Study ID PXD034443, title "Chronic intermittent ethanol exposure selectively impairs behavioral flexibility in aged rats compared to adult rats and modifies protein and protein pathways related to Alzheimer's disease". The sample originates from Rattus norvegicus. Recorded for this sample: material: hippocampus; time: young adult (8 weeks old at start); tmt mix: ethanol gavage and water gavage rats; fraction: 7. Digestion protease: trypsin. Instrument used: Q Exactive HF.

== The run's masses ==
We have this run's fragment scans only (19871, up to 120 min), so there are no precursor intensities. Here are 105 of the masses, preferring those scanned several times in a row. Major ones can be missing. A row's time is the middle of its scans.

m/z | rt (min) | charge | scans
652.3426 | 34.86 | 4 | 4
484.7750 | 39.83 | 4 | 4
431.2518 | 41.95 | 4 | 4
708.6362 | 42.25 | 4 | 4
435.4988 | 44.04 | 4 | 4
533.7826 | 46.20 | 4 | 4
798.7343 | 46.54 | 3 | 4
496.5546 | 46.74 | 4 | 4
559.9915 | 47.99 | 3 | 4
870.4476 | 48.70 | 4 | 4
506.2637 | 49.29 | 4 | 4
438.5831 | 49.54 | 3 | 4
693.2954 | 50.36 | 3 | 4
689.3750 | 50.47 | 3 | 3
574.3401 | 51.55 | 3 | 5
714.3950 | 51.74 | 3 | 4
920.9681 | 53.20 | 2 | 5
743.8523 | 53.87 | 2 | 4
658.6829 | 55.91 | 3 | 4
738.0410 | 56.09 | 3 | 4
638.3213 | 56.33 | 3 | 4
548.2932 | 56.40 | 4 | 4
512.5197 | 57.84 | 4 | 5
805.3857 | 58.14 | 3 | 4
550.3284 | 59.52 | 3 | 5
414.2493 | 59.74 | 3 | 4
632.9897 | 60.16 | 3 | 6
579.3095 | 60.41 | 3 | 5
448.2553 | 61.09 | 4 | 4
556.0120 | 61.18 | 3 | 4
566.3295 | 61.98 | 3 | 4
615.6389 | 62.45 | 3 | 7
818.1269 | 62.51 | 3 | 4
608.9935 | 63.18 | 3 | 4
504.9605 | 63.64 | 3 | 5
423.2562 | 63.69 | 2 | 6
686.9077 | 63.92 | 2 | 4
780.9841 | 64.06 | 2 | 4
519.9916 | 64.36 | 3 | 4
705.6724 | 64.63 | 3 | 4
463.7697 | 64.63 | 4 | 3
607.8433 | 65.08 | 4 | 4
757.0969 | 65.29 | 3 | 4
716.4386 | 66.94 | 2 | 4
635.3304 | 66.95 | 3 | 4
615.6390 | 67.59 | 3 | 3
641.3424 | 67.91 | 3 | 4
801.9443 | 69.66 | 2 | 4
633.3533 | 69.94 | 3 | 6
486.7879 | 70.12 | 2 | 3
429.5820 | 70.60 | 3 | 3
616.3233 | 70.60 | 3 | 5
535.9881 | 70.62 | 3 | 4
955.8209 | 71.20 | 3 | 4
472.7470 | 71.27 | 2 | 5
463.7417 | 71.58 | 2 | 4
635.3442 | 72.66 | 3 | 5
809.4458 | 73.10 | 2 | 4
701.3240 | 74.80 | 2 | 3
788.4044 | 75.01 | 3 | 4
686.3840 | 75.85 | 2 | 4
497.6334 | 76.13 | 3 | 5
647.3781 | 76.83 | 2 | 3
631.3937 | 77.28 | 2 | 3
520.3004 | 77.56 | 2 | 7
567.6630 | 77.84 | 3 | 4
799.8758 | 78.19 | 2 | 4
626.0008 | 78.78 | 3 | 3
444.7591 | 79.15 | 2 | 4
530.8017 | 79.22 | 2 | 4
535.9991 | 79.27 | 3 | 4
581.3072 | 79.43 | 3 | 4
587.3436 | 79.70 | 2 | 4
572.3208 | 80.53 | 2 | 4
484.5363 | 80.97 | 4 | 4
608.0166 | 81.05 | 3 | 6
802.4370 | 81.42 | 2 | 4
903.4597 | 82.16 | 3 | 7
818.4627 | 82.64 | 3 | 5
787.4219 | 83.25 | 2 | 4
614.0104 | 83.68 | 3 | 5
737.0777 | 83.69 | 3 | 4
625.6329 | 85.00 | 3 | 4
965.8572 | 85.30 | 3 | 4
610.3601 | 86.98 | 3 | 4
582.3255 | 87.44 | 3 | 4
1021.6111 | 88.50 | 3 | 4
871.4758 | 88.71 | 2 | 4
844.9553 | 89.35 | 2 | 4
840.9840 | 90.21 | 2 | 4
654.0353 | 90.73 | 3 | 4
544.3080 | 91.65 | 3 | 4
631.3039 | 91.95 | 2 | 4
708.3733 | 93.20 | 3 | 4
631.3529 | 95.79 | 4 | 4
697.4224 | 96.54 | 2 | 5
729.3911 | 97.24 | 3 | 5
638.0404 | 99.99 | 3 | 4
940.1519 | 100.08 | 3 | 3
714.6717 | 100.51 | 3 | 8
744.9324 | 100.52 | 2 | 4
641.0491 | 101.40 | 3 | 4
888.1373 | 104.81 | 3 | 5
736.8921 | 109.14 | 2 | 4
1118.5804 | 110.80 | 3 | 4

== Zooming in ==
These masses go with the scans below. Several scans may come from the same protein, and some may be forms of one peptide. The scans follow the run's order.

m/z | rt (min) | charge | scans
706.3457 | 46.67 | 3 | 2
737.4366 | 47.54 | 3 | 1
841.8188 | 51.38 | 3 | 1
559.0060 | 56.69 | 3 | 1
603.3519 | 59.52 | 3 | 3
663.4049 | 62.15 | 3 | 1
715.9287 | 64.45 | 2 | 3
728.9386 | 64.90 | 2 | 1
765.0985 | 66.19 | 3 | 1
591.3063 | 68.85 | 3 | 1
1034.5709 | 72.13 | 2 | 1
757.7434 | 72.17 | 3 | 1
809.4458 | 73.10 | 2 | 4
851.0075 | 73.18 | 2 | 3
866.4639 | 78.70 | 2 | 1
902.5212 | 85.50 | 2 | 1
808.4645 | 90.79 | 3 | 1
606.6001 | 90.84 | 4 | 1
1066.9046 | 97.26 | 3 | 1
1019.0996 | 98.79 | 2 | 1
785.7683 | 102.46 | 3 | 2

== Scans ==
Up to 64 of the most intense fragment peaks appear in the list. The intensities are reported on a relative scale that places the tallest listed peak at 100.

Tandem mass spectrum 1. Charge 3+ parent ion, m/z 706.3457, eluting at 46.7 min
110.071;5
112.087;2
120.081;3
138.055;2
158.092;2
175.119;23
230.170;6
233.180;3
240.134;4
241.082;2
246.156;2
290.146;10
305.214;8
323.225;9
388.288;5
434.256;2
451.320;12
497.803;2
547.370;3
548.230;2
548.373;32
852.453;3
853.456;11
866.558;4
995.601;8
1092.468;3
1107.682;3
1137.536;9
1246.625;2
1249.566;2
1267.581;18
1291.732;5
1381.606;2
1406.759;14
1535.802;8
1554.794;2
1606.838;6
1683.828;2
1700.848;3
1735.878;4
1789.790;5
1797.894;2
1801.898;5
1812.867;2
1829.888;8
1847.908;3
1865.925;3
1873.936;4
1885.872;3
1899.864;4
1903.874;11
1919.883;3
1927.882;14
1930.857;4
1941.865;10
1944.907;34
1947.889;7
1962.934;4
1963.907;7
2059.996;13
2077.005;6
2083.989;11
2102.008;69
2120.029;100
What each peak is: {"y1+": 175.119, "y2+": 290.146, "cleaved tag": 305.214, "imm F": 120.081, "b4+": 852.453, "imm R-NH3": 112.087, "y4+": 548.230, "y1-NH3+": 158.092}
Peptide candidates:
1. (+304.21)-FREDEGFVREEEDR [0.90]
Source protein: Potassium voltage-gated channel subfamily A member 4 (Kcna4, P15385)

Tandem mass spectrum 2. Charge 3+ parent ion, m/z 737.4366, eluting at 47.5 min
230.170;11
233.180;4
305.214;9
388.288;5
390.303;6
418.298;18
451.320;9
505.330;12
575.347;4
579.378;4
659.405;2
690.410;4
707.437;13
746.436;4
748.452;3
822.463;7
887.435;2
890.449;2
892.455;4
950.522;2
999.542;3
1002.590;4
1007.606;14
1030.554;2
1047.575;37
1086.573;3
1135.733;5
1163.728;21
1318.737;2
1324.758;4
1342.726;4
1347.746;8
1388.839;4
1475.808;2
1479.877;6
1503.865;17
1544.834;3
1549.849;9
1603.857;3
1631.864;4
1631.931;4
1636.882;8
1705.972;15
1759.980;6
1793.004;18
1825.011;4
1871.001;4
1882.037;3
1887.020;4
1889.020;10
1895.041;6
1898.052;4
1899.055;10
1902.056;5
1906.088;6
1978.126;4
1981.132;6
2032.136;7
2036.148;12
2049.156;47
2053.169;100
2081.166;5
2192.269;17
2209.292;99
What each peak is: {"y6+": 1047.575, "b5+": 1163.728, "y10+": 1793.004, "b1+": 418.298, "b8+": 1503.865, "y9+": 1705.972, "y3+": 707.437, "b2+": 505.330, "cleaved tag": 305.214, "y1+": 451.320, "y4+": 822.463, "a1+": 390.303, "y7+": 1479.877, "b10+": 1759.980, "a5+": 1135.733, "y3-NH3+": 690.410, "y2+": 579.378, "b7+": 1388.839, "internal-SPEK(+304.21)": 746.436, "b9+": 1631.931, "internal-PEK(+304.21)PQD": 999.542, "y5+": 950.522, "internal-PEK(+304.21)": 659.405, "y6-NH3+": 1030.554}
Peptide candidates:
1. (+304.21)-ISPEK(+304.21)PQDQQK(+304.21) [0.99]
Source protein: Protein piccolo (Pclo, Q9JKS6)

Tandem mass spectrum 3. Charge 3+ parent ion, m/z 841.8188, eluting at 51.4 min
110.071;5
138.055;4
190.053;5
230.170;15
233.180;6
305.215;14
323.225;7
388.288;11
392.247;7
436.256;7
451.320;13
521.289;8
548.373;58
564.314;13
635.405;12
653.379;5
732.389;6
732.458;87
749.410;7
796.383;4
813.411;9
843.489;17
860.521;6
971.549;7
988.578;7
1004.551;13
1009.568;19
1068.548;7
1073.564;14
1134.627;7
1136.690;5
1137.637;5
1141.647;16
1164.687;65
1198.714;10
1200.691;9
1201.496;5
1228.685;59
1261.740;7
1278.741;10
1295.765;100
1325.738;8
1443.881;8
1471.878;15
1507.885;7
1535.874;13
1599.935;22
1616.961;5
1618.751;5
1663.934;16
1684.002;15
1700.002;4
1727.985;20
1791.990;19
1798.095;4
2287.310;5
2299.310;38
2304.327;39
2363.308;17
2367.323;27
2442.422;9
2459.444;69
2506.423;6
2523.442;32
What each peak is: {"y9+": 1295.765, "y4+": 732.458, "b6-CH4SO+": 1164.687, "b6+": 1228.685, "y2+": 548.373, "precursor+": 2523.442, "b10-CH4SO+": 1599.935, "b11-CH4SO+": 1727.985, "b11+": 1791.990, "y5-NH3+": 843.489, "b10+": 1663.934, "b9-CH4SO+": 1471.878, "cleaved tag": 305.215, "b9+": 1535.874, "y1+": 451.320, "internal-PPLQQ": 564.314, "y3+": 635.405, "y9-NH3+": 1278.741, "y8+": 1198.714, "a6+": 1200.691, "b7+": 1325.738, "b2+": 521.289, "y6-NH3+": 971.549, "y6+": 988.578, "b1+": 392.247, "internal-PPLQ": 436.256, "a9+": 1507.885, "b7-CH4SO+": 1261.740, "y5+": 860.521, "b5-CH4SO+": 732.389, "b5+": 796.383}
Peptide candidates:
1. (+304.21)-SEGM(+15.99)AK(+304.21)PPLQQPSPK(+304.21) [0.99]
Source protein: Protein piccolo (Pclo, Q9JKS6)

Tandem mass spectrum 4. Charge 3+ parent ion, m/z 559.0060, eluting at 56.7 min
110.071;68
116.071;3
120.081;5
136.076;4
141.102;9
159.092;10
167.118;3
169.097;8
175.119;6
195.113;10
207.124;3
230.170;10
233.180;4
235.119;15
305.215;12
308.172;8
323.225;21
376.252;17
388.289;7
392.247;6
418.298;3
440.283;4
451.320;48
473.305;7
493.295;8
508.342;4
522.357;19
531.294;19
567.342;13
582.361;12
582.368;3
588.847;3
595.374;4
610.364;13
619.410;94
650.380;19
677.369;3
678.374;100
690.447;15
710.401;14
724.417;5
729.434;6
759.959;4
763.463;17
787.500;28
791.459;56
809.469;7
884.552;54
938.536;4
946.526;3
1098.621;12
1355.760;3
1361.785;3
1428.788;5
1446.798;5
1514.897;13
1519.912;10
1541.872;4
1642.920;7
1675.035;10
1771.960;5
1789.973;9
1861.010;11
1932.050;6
What each peak is: {"b4+": 678.374, "y3+": 619.410, "b5+": 791.459, "y6+": 884.552, "y1+": 451.320, "y5+": 787.500, "a4+": 650.380, "y2+": 522.357, "a5+": 763.463, "y4+": 690.447, "cleaved tag": 305.215, "internal-PP": 195.113, "internal-PA-CO": 141.102, "internal-PA": 169.097, "b2+": 493.295, "b1+": 392.247, "internal-PP-CO": 167.118}
Peptide candidates:
1. (+304.21)-STGQLPPAPAK(+304.21) [0.99]
Source protein: Protein piccolo (Pclo, Q9JKS6)

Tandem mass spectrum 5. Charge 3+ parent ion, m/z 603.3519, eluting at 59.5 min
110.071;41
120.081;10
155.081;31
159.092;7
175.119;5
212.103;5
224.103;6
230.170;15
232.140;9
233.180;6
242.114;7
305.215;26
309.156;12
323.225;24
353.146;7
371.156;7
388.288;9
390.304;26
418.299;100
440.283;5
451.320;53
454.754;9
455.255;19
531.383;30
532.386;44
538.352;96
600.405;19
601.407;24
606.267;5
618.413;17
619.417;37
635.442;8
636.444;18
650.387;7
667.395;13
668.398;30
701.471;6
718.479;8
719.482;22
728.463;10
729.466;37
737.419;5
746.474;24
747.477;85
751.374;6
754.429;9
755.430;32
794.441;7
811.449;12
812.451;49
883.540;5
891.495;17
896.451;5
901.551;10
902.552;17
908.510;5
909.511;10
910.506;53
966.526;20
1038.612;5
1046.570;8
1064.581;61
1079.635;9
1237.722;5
What each peak is: {"b1+": 418.299, "y2+": 538.352, "y1+": 451.320, "b2+": 531.383, "cleaved tag": 305.215, "a1+": 390.304, "b4+": 746.474, "b3-H2O+": 600.405, "b3+": 618.413, "y3+": 667.395, "y5+": 811.449, "internal-PGPG": 309.156, "b4-H2O+": 728.463, "y4+": 754.429, "y6++": 454.754, "a4+": 718.479, "internal-PGS": 242.114, "internal-PGSE": 371.156, "internal-PGS-H2O": 224.103, "y6+": 908.510, "internal-GPG": 212.103}
Peptide candidates:
1. (+304.21)-IISQPGPGSESK(+304.21) [0.99]
Source protein: Protein piccolo (Pclo, Q9JKS6)

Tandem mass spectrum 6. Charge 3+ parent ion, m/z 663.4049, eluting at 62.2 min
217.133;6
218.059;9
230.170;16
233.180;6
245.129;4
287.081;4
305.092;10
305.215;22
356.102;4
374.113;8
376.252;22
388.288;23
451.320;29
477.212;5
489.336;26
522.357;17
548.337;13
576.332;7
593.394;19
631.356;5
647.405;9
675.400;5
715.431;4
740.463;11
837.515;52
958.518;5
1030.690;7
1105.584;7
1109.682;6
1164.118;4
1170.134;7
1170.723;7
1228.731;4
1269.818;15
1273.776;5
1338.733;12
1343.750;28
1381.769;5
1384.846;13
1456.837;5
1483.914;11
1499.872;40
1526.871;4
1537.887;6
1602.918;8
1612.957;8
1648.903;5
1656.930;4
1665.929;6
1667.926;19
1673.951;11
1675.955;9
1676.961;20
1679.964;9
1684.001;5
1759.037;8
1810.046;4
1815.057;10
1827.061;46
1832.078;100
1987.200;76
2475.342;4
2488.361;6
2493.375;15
What each peak is: {"y7+": 1499.872, "y1+": 451.320, "b2+": 489.336, "cleaved tag": 305.215, "b1+": 376.252, "y8+": 1612.957, "b7+": 1105.584, "y3+": 1030.690, "b8+": 1537.887, "y5+": 1273.776, "b6+": 958.518, "b4+": 715.431}
Peptide candidates:
1. (+304.21)-ALPENEFK(+304.21)K(+304.21) [0.99]
Source protein: Potassium voltage-gated channel subfamily A member 4 (Kcna4, P15385)

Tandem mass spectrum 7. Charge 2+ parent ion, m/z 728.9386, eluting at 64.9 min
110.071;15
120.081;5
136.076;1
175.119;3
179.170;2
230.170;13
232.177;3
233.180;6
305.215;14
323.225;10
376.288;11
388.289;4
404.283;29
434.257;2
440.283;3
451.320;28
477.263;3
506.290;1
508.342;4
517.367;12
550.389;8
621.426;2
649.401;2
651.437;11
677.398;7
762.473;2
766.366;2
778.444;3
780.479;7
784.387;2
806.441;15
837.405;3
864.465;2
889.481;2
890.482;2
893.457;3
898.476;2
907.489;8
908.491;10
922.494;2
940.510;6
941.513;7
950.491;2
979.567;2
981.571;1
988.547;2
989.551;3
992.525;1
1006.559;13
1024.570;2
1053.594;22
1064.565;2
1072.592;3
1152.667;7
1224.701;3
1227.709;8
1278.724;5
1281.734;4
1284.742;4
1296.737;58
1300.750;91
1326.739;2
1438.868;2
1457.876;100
What each peak is: {"b1+": 404.283, "y1+": 451.320, "y6+": 1053.594, "b4+": 806.441, "cleaved tag": 305.215, "b6+": 1006.559, "b2+": 517.367, "a1+": 376.288, "y3+": 651.437, "y2+": 550.389, "b5+": 907.489, "y5+ isotope": 941.513, "y4+": 780.479, "b3+": 677.398, "y5+": 940.510, "a4+": 778.444, "a3+": 649.401, "b6-H2O+": 988.547, "y5-H2O+": 922.494, "y4-H2O+": 762.473, "b5-H2O+ isotope": 890.482, "b5-H2O+": 889.481}
Peptide candidates:
1. (+304.21)-VLC(+57.02)ETVK(+304.21) [0.99]
Source protein: Diacylglycerol kinase (Dgkd, A0ABK0M875)

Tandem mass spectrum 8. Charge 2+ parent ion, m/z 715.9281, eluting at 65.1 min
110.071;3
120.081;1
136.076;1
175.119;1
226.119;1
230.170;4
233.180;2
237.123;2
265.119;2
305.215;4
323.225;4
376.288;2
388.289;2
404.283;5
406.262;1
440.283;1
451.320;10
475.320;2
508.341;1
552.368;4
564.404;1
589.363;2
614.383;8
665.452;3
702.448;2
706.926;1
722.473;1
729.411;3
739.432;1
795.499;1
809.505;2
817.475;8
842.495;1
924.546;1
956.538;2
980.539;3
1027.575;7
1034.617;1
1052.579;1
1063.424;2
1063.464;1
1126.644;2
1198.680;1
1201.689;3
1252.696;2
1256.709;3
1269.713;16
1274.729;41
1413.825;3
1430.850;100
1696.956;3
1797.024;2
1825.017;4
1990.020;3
What each peak is: {"precursor+": 1430.850, "y1+": 451.320, "b5+": 817.475, "y2+": 614.383, "y6+": 1027.575, "b1+": 404.283, "cleaved tag": 305.215, "y3+": 729.411, "b6+": 980.539, "y5+": 956.538, "b2+": 475.320, "b4+": 702.448, "b3+": 589.363, "a1+": 376.288, "y4+": 842.495, "precursor-H2O++": 706.926, "imm Y": 136.076}
Peptide candidates:
1. (+304.21)-VANLDYK(+304.21) [0.99]
Source protein: Heterogeneous nuclear ribonucleoprotein M (Hnrnpm, Q62826)

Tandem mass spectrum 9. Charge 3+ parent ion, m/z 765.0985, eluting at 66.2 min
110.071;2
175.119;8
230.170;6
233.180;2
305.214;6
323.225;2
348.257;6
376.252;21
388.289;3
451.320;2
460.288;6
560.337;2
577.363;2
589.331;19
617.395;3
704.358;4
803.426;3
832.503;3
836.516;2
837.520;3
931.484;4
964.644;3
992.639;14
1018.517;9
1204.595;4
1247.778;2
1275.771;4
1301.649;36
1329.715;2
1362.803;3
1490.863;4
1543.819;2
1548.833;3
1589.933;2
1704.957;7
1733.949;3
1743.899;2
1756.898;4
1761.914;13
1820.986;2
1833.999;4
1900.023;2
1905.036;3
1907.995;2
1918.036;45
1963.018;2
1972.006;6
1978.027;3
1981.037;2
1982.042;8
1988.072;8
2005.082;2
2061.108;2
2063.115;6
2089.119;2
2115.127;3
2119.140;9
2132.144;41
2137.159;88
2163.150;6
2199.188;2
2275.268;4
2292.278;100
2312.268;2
What each peak is: {"y14+": 1918.036, "y11+": 1301.649, "b1+": 376.252, "y5+": 589.331, "b4+": 992.639, "y9+": 1018.517, "y1+": 175.119, "b13-H2O+": 1988.072, "b10+": 1704.957, "cleaved tag": 305.214, "y4+": 460.288, "a1+": 348.257, "b6+": 1275.771, "b8+": 1490.863, "y6+": 704.358, "y8+": 931.484, "b11+": 1833.999, "y10+": 1204.595, "y7+": 803.426, "y12+": 1733.949, "b7+": 1362.803, "a4+": 964.644, "internal-PSK(+304.21)": 617.395, "b12+": 1905.036, "y14-H2O+": 1900.023, "a6+": 1247.778, "y13+": 1820.986, "b9+": 1589.933, "b3+": 560.337}
Peptide candidates:
1. (+304.21)-APSK(+304.21)PWSQVDEATIR [0.99]
Source protein: 3'-5' RNA helicase YTHDC2 (Ythdc2, A0A8I5ZKH1)

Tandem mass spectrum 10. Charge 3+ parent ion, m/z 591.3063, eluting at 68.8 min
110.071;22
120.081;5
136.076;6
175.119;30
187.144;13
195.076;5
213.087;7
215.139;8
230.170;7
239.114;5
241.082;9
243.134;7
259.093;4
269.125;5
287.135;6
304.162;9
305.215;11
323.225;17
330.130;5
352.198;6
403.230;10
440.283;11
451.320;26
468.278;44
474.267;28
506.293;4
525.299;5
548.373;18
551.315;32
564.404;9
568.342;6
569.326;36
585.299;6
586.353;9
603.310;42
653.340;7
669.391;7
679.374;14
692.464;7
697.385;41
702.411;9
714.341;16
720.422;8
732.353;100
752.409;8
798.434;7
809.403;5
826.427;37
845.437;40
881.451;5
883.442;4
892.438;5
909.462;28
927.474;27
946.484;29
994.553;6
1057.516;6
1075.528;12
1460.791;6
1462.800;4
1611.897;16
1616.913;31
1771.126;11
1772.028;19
What each peak is: {"y6+": 732.353, "b1+": 468.278, "y5+": 603.310, "b3+": 697.385, "y7+": 845.437, "b4+": 826.427, "b2+": 569.326, "b2-H2O+": 551.315, "y1+": 175.119, "y8+": 946.484, "b5-H2O+": 909.462, "y4+": 474.267, "b5+": 927.474, "y6-H2O+": 714.341, "b3-H2O+": 679.374, "internal-TI-CO": 187.144, "y9+": 1075.528, "cleaved tag": 305.215, "a1+": 440.283, "y3+": 403.230, "internal-EE-H2O": 241.082, "y2+": 304.162, "internal-TI": 215.139, "a4+": 798.434, "internal-IE": 243.134, "a3+": 669.391, "y2-NH3+": 287.135, "y9-H2O+": 1057.516, "imm Y": 136.076, "precursor-H2O+++": 585.299, "internal-EEA": 330.130, "b4-NH3+": 809.403, "internal-EE": 259.093}
Peptide candidates:
1. (+304.21)-YTQETIEEAVER [0.99]
Source protein: von Willebrand factor A domain-containing protein 5A (Vwa5a, Q75WE7)

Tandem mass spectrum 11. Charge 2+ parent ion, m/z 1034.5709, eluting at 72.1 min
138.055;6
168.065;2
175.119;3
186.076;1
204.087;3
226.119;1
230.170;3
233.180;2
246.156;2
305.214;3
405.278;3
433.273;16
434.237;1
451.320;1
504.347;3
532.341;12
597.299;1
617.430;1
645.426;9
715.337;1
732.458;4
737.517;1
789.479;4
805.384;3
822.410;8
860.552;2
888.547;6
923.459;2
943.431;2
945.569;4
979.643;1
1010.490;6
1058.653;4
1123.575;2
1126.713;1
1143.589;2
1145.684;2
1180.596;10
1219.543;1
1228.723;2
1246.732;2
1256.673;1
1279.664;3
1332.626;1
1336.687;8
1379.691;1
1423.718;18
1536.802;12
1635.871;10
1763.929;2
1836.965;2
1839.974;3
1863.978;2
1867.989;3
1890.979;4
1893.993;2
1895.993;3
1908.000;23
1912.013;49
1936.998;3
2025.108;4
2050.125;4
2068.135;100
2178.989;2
What each peak is: {"precursor+": 2068.135, "y14+": 1423.718, "b1+": 433.273, "y15+": 1536.802, "b2+": 532.341, "y11+": 1180.596, "y16+": 1635.871, "b3+": 645.426, "y13+": 1336.687, "y7+": 822.410, "b6+": 888.547, "y9+": 1010.490, "b5+": 789.479, "b7+": 945.569, "b4+": 732.458, "b8+": 1058.653, "y1+": 175.119, "cleaved tag": 305.214, "a1+": 405.278, "y7-NH3+": 805.384, "a2+": 504.347, "y12+": 1279.664, "y8+": 923.459, "b10+": 1246.732, "b10-H2O+": 1228.723, "b9+": 1145.684, "y10+": 1123.575, "a6+": 860.552, "y2+": 246.156, "a3+": 617.430, "internal-PQ": 226.119, "y5+": 597.299, "y4+": 434.237}
Peptide candidates:
1. (+304.21)-QVISGVGISTPQYSTAR [0.99]
Source protein: Protein piccolo (Pclo, Q9JKS6)

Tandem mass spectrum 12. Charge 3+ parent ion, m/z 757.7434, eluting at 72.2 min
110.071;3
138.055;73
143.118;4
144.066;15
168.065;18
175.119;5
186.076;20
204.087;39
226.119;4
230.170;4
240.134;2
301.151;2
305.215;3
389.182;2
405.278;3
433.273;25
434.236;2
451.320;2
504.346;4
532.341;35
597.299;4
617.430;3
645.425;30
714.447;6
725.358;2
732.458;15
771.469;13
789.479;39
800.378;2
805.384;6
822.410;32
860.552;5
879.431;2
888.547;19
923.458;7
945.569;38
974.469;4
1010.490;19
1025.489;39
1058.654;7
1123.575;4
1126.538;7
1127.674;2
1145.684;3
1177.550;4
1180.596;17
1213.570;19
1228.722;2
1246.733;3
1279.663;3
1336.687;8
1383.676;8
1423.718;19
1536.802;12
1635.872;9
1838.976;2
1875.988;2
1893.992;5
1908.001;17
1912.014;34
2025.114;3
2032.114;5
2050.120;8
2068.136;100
What each peak is: {"Y0+": 2068.136, "ox HexNAc fragment": 138.055, "b5+": 789.479, "ox HexNAc": 204.087, "b7+": 945.569, "b2+": 532.341, "y7+": 822.410, "b3+": 645.425, "b1+": 433.273, "ox HexNAc-H2O": 186.076, "y14+": 1423.718, "b6+": 888.547, "y9+": 1010.490, "ox HexNAc-2H2O": 168.065, "y11+": 1180.596, "b4+": 732.458, "ox HexNAc fragment": 144.066, "b5-H2O+": 771.469, "y15+": 1536.802, "y16+": 1635.872, "y13+": 1336.687, "y8+": 923.458, "b8+": 1058.654, "b4-H2O+": 714.447, "y7-NH3+": 805.384, "a6+": 860.552, "y1+": 175.119, "y10+": 1123.575, "a2+": 504.346, "internal-PQ": 226.119, "y5+": 597.299, "cleaved tag": 305.215, "b9+": 1145.684, "y12+": 1279.663, "a1+": 405.278, "b10+": 1246.733, "a3+": 617.430, "b10-H2O+": 1228.722, "internal-PQY": 389.182, "internal-SGVG": 301.151, "b9-H2O+": 1127.674, "y4+": 434.236, "y6+": 725.358}
Peptide candidates:
1. (+304.21)-QVISGVGISTPQYSTAR plus O-linked sugar of composition HexNAc1 (+203.079 Da), site not determined [0.90]
Source protein: Protein piccolo (Pclo, Q9JKS6)

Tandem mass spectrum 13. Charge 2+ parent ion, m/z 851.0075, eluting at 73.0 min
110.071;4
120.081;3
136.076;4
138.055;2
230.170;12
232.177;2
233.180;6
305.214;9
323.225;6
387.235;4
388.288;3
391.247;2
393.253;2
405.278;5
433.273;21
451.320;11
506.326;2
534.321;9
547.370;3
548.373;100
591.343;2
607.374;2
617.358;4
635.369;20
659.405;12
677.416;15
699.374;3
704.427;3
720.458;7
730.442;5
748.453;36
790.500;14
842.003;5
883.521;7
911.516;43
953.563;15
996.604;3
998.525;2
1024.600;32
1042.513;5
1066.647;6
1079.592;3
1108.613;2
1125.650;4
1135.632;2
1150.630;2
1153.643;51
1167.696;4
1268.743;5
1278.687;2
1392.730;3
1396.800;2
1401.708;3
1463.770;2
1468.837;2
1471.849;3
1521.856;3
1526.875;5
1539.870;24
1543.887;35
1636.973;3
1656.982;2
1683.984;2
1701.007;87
What each peak is: {"y2+": 548.373, "precursor+": 1701.007, "b7+": 1153.643, "b5+": 911.516, "b4+": 748.453, "b6+": 1024.600, "b1+": 433.273, "b3+": 635.369, "y3+": 677.416, "y5+": 953.563, "y4+": 790.500, "y3-H2O+": 659.405, "y1+": 451.320, "cleaved tag": 305.214, "b2+": 534.321, "a5+": 883.521, "a4+": 720.458, "y6+": 1066.647, "b4-H2O+": 730.442, "y8+": 1268.743, "a1+": 405.278, "precursor-H2O++": 842.003, "b3-H2O+": 617.358, "a7+": 1125.650, "y7+": 1167.696, "imm Y": 136.076, "a6+": 996.604, "a3+": 607.374, "a2+": 506.326, "b7-H2O+": 1135.632}
Peptide candidates:
1. (+304.21)-QTTLYLEPK(+304.21) [0.99]
Source protein: Protein piccolo (Pclo, Q9JKS6)

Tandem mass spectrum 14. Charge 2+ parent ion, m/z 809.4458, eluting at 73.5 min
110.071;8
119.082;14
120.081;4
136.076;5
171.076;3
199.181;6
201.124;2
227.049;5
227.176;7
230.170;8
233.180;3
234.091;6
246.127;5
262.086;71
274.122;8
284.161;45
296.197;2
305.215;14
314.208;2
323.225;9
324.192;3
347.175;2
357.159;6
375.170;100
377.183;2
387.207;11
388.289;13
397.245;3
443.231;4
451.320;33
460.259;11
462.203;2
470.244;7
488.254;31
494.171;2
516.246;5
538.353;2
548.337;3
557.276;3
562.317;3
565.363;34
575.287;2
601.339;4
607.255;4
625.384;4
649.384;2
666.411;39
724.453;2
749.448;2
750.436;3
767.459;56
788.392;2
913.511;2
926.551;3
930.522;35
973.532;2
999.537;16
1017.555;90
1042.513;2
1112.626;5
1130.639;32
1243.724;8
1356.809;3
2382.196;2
What each peak is: {"b3+": 375.170, "y6+": 1017.555, "b2+": 262.086, "y4+": 767.459, "y3+": 666.411, "y5+": 930.522, "y2+": 565.363, "y1+": 451.320, "y7+": 1130.639, "b4+": 488.254, "y6-H2O+": 999.537, "cleaved tag": 305.215, "a4+": 460.259, "internal-C(+57.02)LL": 387.207, "y8+": 1243.724, "internal-C(+57.02)L": 274.122, "internal-LL": 227.176, "b4-H2O+": 470.244, "b3-H2O+": 357.159, "a2+": 234.091, "internal-LL-CO": 199.181, "internal-C(+57.02)L-CO": 246.127, "y7-H2O+": 1112.626, "imm Y": 136.076, "b5+": 601.339, "y2-NH3+": 548.337, "y4-NH3+": 750.436, "y9+": 1356.809, "y4-H2O+": 749.448, "internal-LIS-H2O": 296.197, "internal-LIS": 314.208, "a3+": 347.175, "y3-NH3+": 649.384, "internal-IS": 201.124}
Peptide candidates:
1. TC(+57.02)LLISYTTNK(+304.21) [0.99]
Source protein: Cell division control protein 42 homolog (Cdc42, Q8CFN2)

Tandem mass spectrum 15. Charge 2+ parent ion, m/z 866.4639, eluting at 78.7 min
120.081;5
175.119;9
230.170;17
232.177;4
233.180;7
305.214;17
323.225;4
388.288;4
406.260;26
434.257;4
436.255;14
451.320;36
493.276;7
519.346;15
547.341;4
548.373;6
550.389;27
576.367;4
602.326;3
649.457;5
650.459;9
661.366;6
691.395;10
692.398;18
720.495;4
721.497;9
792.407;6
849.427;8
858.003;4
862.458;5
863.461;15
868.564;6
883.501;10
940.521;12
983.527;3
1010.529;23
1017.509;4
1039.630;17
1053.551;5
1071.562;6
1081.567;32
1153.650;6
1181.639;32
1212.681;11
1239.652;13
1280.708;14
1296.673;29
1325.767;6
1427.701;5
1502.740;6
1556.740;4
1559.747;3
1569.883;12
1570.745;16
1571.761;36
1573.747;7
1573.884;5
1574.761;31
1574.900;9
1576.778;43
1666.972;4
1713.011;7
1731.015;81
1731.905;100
What each peak is: {"y14+": 1296.673, "cleaved tag": 305.214, "b1+": 436.255, "y13+": 1239.652, "y10+": 940.521, "y9+": 883.501, "y1+": 175.119, "b6+": 849.427, "b2+": 493.276, "b4+": 661.366, "b5+": 792.407, "y11+": 1071.562, "y11-H2O+": 1053.551, "b8+": 1017.509, "y6+": 602.326}
Peptide candidates:
1. (+304.21)-MGPAMGPALGAGIER [0.90]
Source protein: Heterogeneous nuclear ribonucleoprotein M (Hnrnpm, Q62826)
Likely interfering peptide: (+304.21)-TIGDGNFAVVK(+304.21)/2 at m/z 865.01, with y1+ 451.320, b2+ 519.346, y2+ 550.389, b3+ 576.367, y3+ 649.457, b4+ 691.395, y4+ 720.495, b6+ 862.458, y8+ 1153.650

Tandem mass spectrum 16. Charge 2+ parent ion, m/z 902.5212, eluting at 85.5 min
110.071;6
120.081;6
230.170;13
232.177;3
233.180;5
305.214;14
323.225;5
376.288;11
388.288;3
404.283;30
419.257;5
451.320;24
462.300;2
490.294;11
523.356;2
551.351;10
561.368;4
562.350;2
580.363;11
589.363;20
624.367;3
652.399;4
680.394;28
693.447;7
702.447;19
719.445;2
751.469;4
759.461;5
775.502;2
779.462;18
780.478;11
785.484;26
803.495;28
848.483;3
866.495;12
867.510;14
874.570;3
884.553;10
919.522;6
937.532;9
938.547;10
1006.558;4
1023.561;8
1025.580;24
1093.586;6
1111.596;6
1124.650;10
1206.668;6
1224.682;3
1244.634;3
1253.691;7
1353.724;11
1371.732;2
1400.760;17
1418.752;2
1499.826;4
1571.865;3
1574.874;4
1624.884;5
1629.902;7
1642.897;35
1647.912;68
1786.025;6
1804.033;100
What each peak is: {"precursor+": 1804.033, "b1+": 404.283, "b3+": 680.394, "y7+": 1025.580, "y1+": 451.320, "b4+": 779.462, "y10+": 1400.760, "y5+": 867.510, "cleaved tag": 305.214, "b5+": 866.495, "y4+": 780.478, "a1+": 376.288, "y2+": 580.363, "b10+": 1353.724, "y8+": 1124.650, "b2+": 551.351, "y6+": 938.547, "b6+": 937.532, "y3+": 693.447, "y9+": 1253.691, "imm F": 120.081, "b8-H2O+": 1093.586, "b6-H2O+": 919.522, "b8+": 1111.596, "b9-H2O+": 1206.668, "b7-H2O+": 1006.558, "a3+": 652.399, "a4+": 751.469, "b9+": 1224.682, "b5-H2O+": 848.483, "a2+": 523.356, "y2-H2O+": 562.350}
Peptide candidates:
1. (+304.21)-VFEVSASSLEK(+304.21) [0.99]
Source protein: Leucine--tRNA ligase, cytoplasmic (Lars1, Q5PPJ6)

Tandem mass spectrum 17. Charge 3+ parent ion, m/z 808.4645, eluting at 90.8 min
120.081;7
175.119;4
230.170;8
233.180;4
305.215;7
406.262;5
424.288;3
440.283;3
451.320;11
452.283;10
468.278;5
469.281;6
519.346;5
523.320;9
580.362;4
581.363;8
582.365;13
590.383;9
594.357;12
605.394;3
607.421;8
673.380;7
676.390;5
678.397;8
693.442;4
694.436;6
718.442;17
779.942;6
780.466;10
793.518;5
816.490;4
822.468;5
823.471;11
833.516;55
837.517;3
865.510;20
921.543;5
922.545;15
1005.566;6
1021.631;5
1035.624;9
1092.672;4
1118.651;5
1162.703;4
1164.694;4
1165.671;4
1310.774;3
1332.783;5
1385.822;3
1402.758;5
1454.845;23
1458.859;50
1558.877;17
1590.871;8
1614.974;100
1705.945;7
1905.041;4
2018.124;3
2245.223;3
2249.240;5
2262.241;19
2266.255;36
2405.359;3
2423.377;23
What each peak is: {"y4+": 833.516, "precursor+": 2423.377, "b5+": 865.510, "b4+": 718.442, "y11+": 1558.877, "b3+": 590.383, "b12+": 1590.871, "y2+": 607.421, "y12+": 1705.945, "y15+++": 673.380, "cleaved tag": 305.215, "imm F": 120.081, "y11++": 779.942, "y6+": 1005.566, "b1+": 406.262, "b2+": 519.346, "y9+": 1332.783, "y7+": 1118.651, "y4-NH3+": 816.490, "y1+": 175.119, "y14+": 1905.041, "a5+": 837.517, "y15+": 2018.124}
Peptide candidates:
1. (+304.21)-TLAQFPETLLGDPEK(+304.21)R [0.99]
Source protein: Potassium voltage-gated channel subfamily A member 4 (Kcna4, P15385)

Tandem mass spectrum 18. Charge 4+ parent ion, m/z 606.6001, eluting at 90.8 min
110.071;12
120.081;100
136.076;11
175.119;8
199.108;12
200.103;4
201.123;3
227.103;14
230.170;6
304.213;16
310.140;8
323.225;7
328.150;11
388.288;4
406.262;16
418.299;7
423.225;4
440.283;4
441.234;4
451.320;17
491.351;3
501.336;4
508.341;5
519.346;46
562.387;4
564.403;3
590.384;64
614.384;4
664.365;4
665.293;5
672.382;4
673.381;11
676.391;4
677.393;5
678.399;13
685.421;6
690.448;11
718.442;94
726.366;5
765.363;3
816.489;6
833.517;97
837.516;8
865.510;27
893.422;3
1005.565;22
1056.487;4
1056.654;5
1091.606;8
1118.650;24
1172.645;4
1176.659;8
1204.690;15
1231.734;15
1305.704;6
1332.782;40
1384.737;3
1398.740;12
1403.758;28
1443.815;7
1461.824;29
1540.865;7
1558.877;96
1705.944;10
The same neutral mass as scan 17, at another charge and at about the same time. Shared peaks include that scan's y1+, y4+, y6+, y7+, y9+, y11+, y12+ and y15+++.
What each peak is: {"imm F": 120.081, "y4+": 833.517, "y11+": 1558.877, "b4+": 718.442, "b3+": 590.384, "b2+": 519.346, "y9+": 1332.782, "y10+": 1461.824, "b5+": 865.510, "y7+": 1118.650, "y6+": 1005.565, "y2++": 304.213, "b1+": 406.262, "y8+": 1231.734, "internal-PE": 227.103, "internal-PE-CO": 199.108, "a4+": 690.448, "internal-PET": 328.150, "y15+++": 673.381, "y12+": 1705.944, "internal-PET-H2O": 310.140, "a5+": 837.516, "b7+": 1091.606, "y1+": 175.119, "y10-H2O+": 1443.815, "y11-H2O+": 1540.865, "y4-NH3+": 816.489, "internal-PETL": 441.234, "a3+": 562.387, "internal-AQ": 200.103, "b2-H2O+": 501.336, "a2+": 491.351}
Peptide candidates:
1. (+304.21)-TLAQFPETLLGDPEK(+304.21)R [0.99]
Source protein: Potassium voltage-gated channel subfamily A member 4 (Kcna4, P15385)

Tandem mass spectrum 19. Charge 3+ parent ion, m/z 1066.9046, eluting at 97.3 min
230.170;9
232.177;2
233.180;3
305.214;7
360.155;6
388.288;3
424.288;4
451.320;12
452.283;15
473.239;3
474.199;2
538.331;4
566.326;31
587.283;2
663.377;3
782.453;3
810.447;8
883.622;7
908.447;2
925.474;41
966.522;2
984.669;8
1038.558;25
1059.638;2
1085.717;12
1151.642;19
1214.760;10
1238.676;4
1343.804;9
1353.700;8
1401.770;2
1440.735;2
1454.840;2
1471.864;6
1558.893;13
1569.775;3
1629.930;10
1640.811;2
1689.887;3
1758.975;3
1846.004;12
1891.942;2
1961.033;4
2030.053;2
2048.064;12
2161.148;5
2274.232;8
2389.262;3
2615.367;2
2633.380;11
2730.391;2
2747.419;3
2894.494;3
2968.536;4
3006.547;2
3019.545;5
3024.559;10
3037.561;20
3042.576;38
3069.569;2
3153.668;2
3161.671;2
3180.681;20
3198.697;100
What each peak is: {"precursor+": 3198.697, "b5+": 925.474, "b2+": 566.326, "b6+": 1038.558, "b7+": 1151.642, "b1+": 452.283, "y8+": 1558.893, "y4+": 1085.717, "y11+": 1846.004, "y13+": 2048.064, "y1+": 451.320, "y18+": 2633.380, "y5+": 1214.760, "y9+": 1629.930, "y6+": 1343.804, "b9+": 1353.700, "b4+": 810.447, "y3+": 984.669, "y15+": 2274.232, "y2+": 883.622, "cleaved tag": 305.214, "y7+": 1471.864, "internal-PFD": 360.155, "y14+": 2161.148, "a1+": 424.288, "b8+": 1238.676, "y12+": 1961.033, "a2+": 538.331, "y19+": 2747.419, "a4+": 782.453, "internal-PFDL": 473.239, "y16+": 2389.262, "y10+": 1758.975, "b11+": 1569.775, "b3+": 663.377, "b19-H2O+": 2730.391, "b12+": 1640.811, "y18-H2O+": 2615.367, "b10+": 1440.735, "y13-H2O+": 2030.053, "y7-NH3+": 1454.840, "b5-NH3+": 908.447, "internal-NPFD": 474.199}
Peptide candidates:
1. (+304.21)-FNPFDLISDSEASQEETTK(+304.21)K(+304.21) [0.99]
Source protein: Protein piccolo (Pclo, Q9JKS6)

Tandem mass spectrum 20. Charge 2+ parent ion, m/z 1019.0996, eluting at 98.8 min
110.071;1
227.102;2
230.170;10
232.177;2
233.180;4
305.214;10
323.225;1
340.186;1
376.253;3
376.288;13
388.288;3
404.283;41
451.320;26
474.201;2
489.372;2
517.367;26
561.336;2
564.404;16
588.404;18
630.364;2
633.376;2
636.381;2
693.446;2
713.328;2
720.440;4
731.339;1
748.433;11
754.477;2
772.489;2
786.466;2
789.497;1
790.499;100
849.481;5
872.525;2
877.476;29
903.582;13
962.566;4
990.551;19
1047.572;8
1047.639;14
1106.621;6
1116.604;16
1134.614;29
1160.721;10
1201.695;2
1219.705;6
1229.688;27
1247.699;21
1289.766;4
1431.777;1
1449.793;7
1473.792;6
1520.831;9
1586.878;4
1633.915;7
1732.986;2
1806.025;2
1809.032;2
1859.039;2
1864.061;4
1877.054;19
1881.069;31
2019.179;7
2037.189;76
What each peak is: {"y4+": 790.499, "precursor+": 2037.189, "b1+": 404.283, "b5+": 877.476, "b8+": 1134.614, "b9-H2O+": 1229.688, "b2+": 517.367, "y1+": 451.320, "b9+": 1247.699, "b6+": 990.551, "b3+": 588.404, "y2+": 564.404, "b8-H2O+": 1116.604, "y7+": 1047.639, "y5+": 903.582, "a1+": 376.288, "b4+": 748.433, "cleaved tag": 305.214, "y8+": 1160.721, "y11+": 1520.831, "y10+": 1449.793, "y12+": 1633.915, "a8+": 1106.621, "b11+": 1473.792, "a9+": 1219.705, "a5+": 849.481, "y9+": 1289.766, "b12+": 1586.878, "a6+": 962.566, "a4+": 720.440, "y3+": 693.446, "y4-H2O+": 772.489, "a2+": 489.372, "internal-PE": 227.102, "y9-H2O++": 636.381, "internal-IAC(+57.02)E": 474.201, "internal-LPE": 340.186, "y10-H2O+": 1431.777}
Peptide candidates:
1. (+304.21)-VIAC(+57.02)ELGSLPELK(+304.21) [0.99]
Source protein: Leucine--tRNA ligase, cytoplasmic (Lars1, Q5PPJ6)

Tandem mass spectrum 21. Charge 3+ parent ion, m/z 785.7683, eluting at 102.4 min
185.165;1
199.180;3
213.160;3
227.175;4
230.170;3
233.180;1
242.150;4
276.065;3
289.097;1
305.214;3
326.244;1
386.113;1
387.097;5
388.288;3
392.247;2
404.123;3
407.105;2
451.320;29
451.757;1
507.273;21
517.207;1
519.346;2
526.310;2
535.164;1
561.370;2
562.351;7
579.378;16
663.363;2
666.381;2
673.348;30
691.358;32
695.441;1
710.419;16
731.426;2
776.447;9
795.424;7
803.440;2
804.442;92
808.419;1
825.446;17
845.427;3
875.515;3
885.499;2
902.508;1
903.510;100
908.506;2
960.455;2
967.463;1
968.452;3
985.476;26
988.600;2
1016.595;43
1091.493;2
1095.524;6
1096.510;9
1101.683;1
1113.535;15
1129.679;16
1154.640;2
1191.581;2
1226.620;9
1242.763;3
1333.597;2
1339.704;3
What each peak is: {"b6+": 903.510, "b5+": 804.442, "b7+": 1016.595, "b4+": 691.358, "b4-H2O+": 673.348, "y1+": 451.320, "y5+": 985.476, "b2+": 507.273, "y4+": 825.446, "y3+": 710.419, "y2+": 579.378, "b8+": 1129.679, "y6+": 1113.535, "y7+": 1226.620, "a5+": 776.447, "y6-NH3+": 1096.510, "y2-NH3+": 562.351, "y6-H2O+": 1095.524, "internal-LQ": 242.150, "internal-LL": 227.175, "cleaved tag": 305.214, "b9+": 1242.763, "internal-C(+57.02)D": 276.065, "internal-LL-CO": 199.180, "a6+": 875.515, "y8+": 1339.704, "internal-QC(+57.02)D": 404.123, "internal-IV": 213.160, "y5-NH3+": 968.452, "a4+": 663.363, "a7+": 988.600, "b1+": 392.247, "internal-C(+57.02)DM": 407.105, "y2-H2O+": 561.370, "b6-H2O+": 885.499, "internal-QC(+57.02)": 289.097, "a8+": 1101.683, "internal-IV-CO": 185.165, "y4-NH3+": 808.419, "internal-LQC(+57.02)D": 517.207, "y5-H2O+": 967.463, "internal-QC(+57.02)DM": 535.164, "internal-IVL": 326.244}
Peptide candidates:
1. (+304.21)-SDPSIVLLLQC(+57.02)DMQK(+304.21) [0.99]
Source protein: Hippocalcin-like protein 4 (Hpcal4, P35332)

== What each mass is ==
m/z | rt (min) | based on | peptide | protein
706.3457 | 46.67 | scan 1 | (+304.21)-FREDEGFVREEEDR | Kcna4
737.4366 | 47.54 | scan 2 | (+304.21)-ISPEK(+304.21)PQDQQK(+304.21) | Pclo
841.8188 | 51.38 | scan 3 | (+304.21)-SEGM(+15.99)AK(+304.21)PPLQQPSPK(+304.21) | Pclo
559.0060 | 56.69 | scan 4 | (+304.21)-STGQLPPAPAK(+304.21) | Pclo
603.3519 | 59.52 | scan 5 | (+304.21)-IISQPGPGSESK(+304.21) | Pclo
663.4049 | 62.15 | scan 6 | (+304.21)-ALPENEFK(+304.21)K(+304.21) | Kcna4
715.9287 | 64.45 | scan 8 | (+304.21)-VANLDYK(+304.21) | Hnrnpm
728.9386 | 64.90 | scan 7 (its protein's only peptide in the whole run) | (+304.21)-VLC(+57.02)ETVK(+304.21) | Dgkd (rests on one peptide)
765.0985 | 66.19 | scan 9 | (+304.21)-APSK(+304.21)PWSQVDEATIR | Ythdc2
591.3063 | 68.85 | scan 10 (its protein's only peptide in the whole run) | (+304.21)-YTQETIEEAVER | Vwa5a (rests on one peptide)
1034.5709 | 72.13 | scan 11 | (+304.21)-QVISGVGISTPQYSTAR | Pclo
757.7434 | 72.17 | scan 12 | (+304.21)-QVISGVGISTPQYSTAR and O-linked sugar of composition HexNAc1 (+203.079 Da), position not fixed by the fragments | Pclo
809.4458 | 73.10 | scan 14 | TC(+57.02)LLISYTTNK(+304.21) | Cdc42
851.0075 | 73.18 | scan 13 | (+304.21)-QTTLYLEPK(+304.21) | Pclo
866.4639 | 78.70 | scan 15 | (+304.21)-MGPAMGPALGAGIER | Hnrnpm
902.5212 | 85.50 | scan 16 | (+304.21)-VFEVSASSLEK(+304.21) | Lars1
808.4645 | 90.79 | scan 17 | (+304.21)-TLAQFPETLLGDPEK(+304.21)R | Kcna4
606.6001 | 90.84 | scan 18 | (+304.21)-TLAQFPETLLGDPEK(+304.21)R | Kcna4
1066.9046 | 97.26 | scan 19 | (+304.21)-FNPFDLISDSEASQEETTK(+304.21)K(+304.21) | Pclo
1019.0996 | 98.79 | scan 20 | (+304.21)-VIAC(+57.02)ELGSLPELK(+304.21) | Lars1
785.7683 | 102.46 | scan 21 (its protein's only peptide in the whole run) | (+304.21)-SDPSIVLLLQC(+57.02)DMQK(+304.21) | Hpcal4 (rests on one peptide)

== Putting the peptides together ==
- Scans 1, 6, 17 and 18: 3 peptides of Potassium voltage-gated channel subfamily A member 4 (Kcna4, P15385). These scans cover residues 195-210 and 271-293 of its 655 residues.
- Scans 2, 3, 4, 5, 11, 12, 13 and 19: 7 peptides of Protein piccolo (Pclo, Q9JKS6). These scans cover residues 169-188, 199-213, 781-792, 933-943, 1389-1399, 2996-3012 and 3911-3919 of its 5085 residues.
- Scans 8 and 15: 2 peptides of Heterogeneous nuclear ribonucleoprotein M (Hnrnpm, Q62826). These scans cover residues 168-174 and 552-566 of its 690 residues.
- Scans 16 and 20: 2 peptides of Leucine--tRNA ligase, cytoplasmic (Lars1, Q5PPJ6). These scans cover residues 29-39 and 973-985 of its 1178 residues.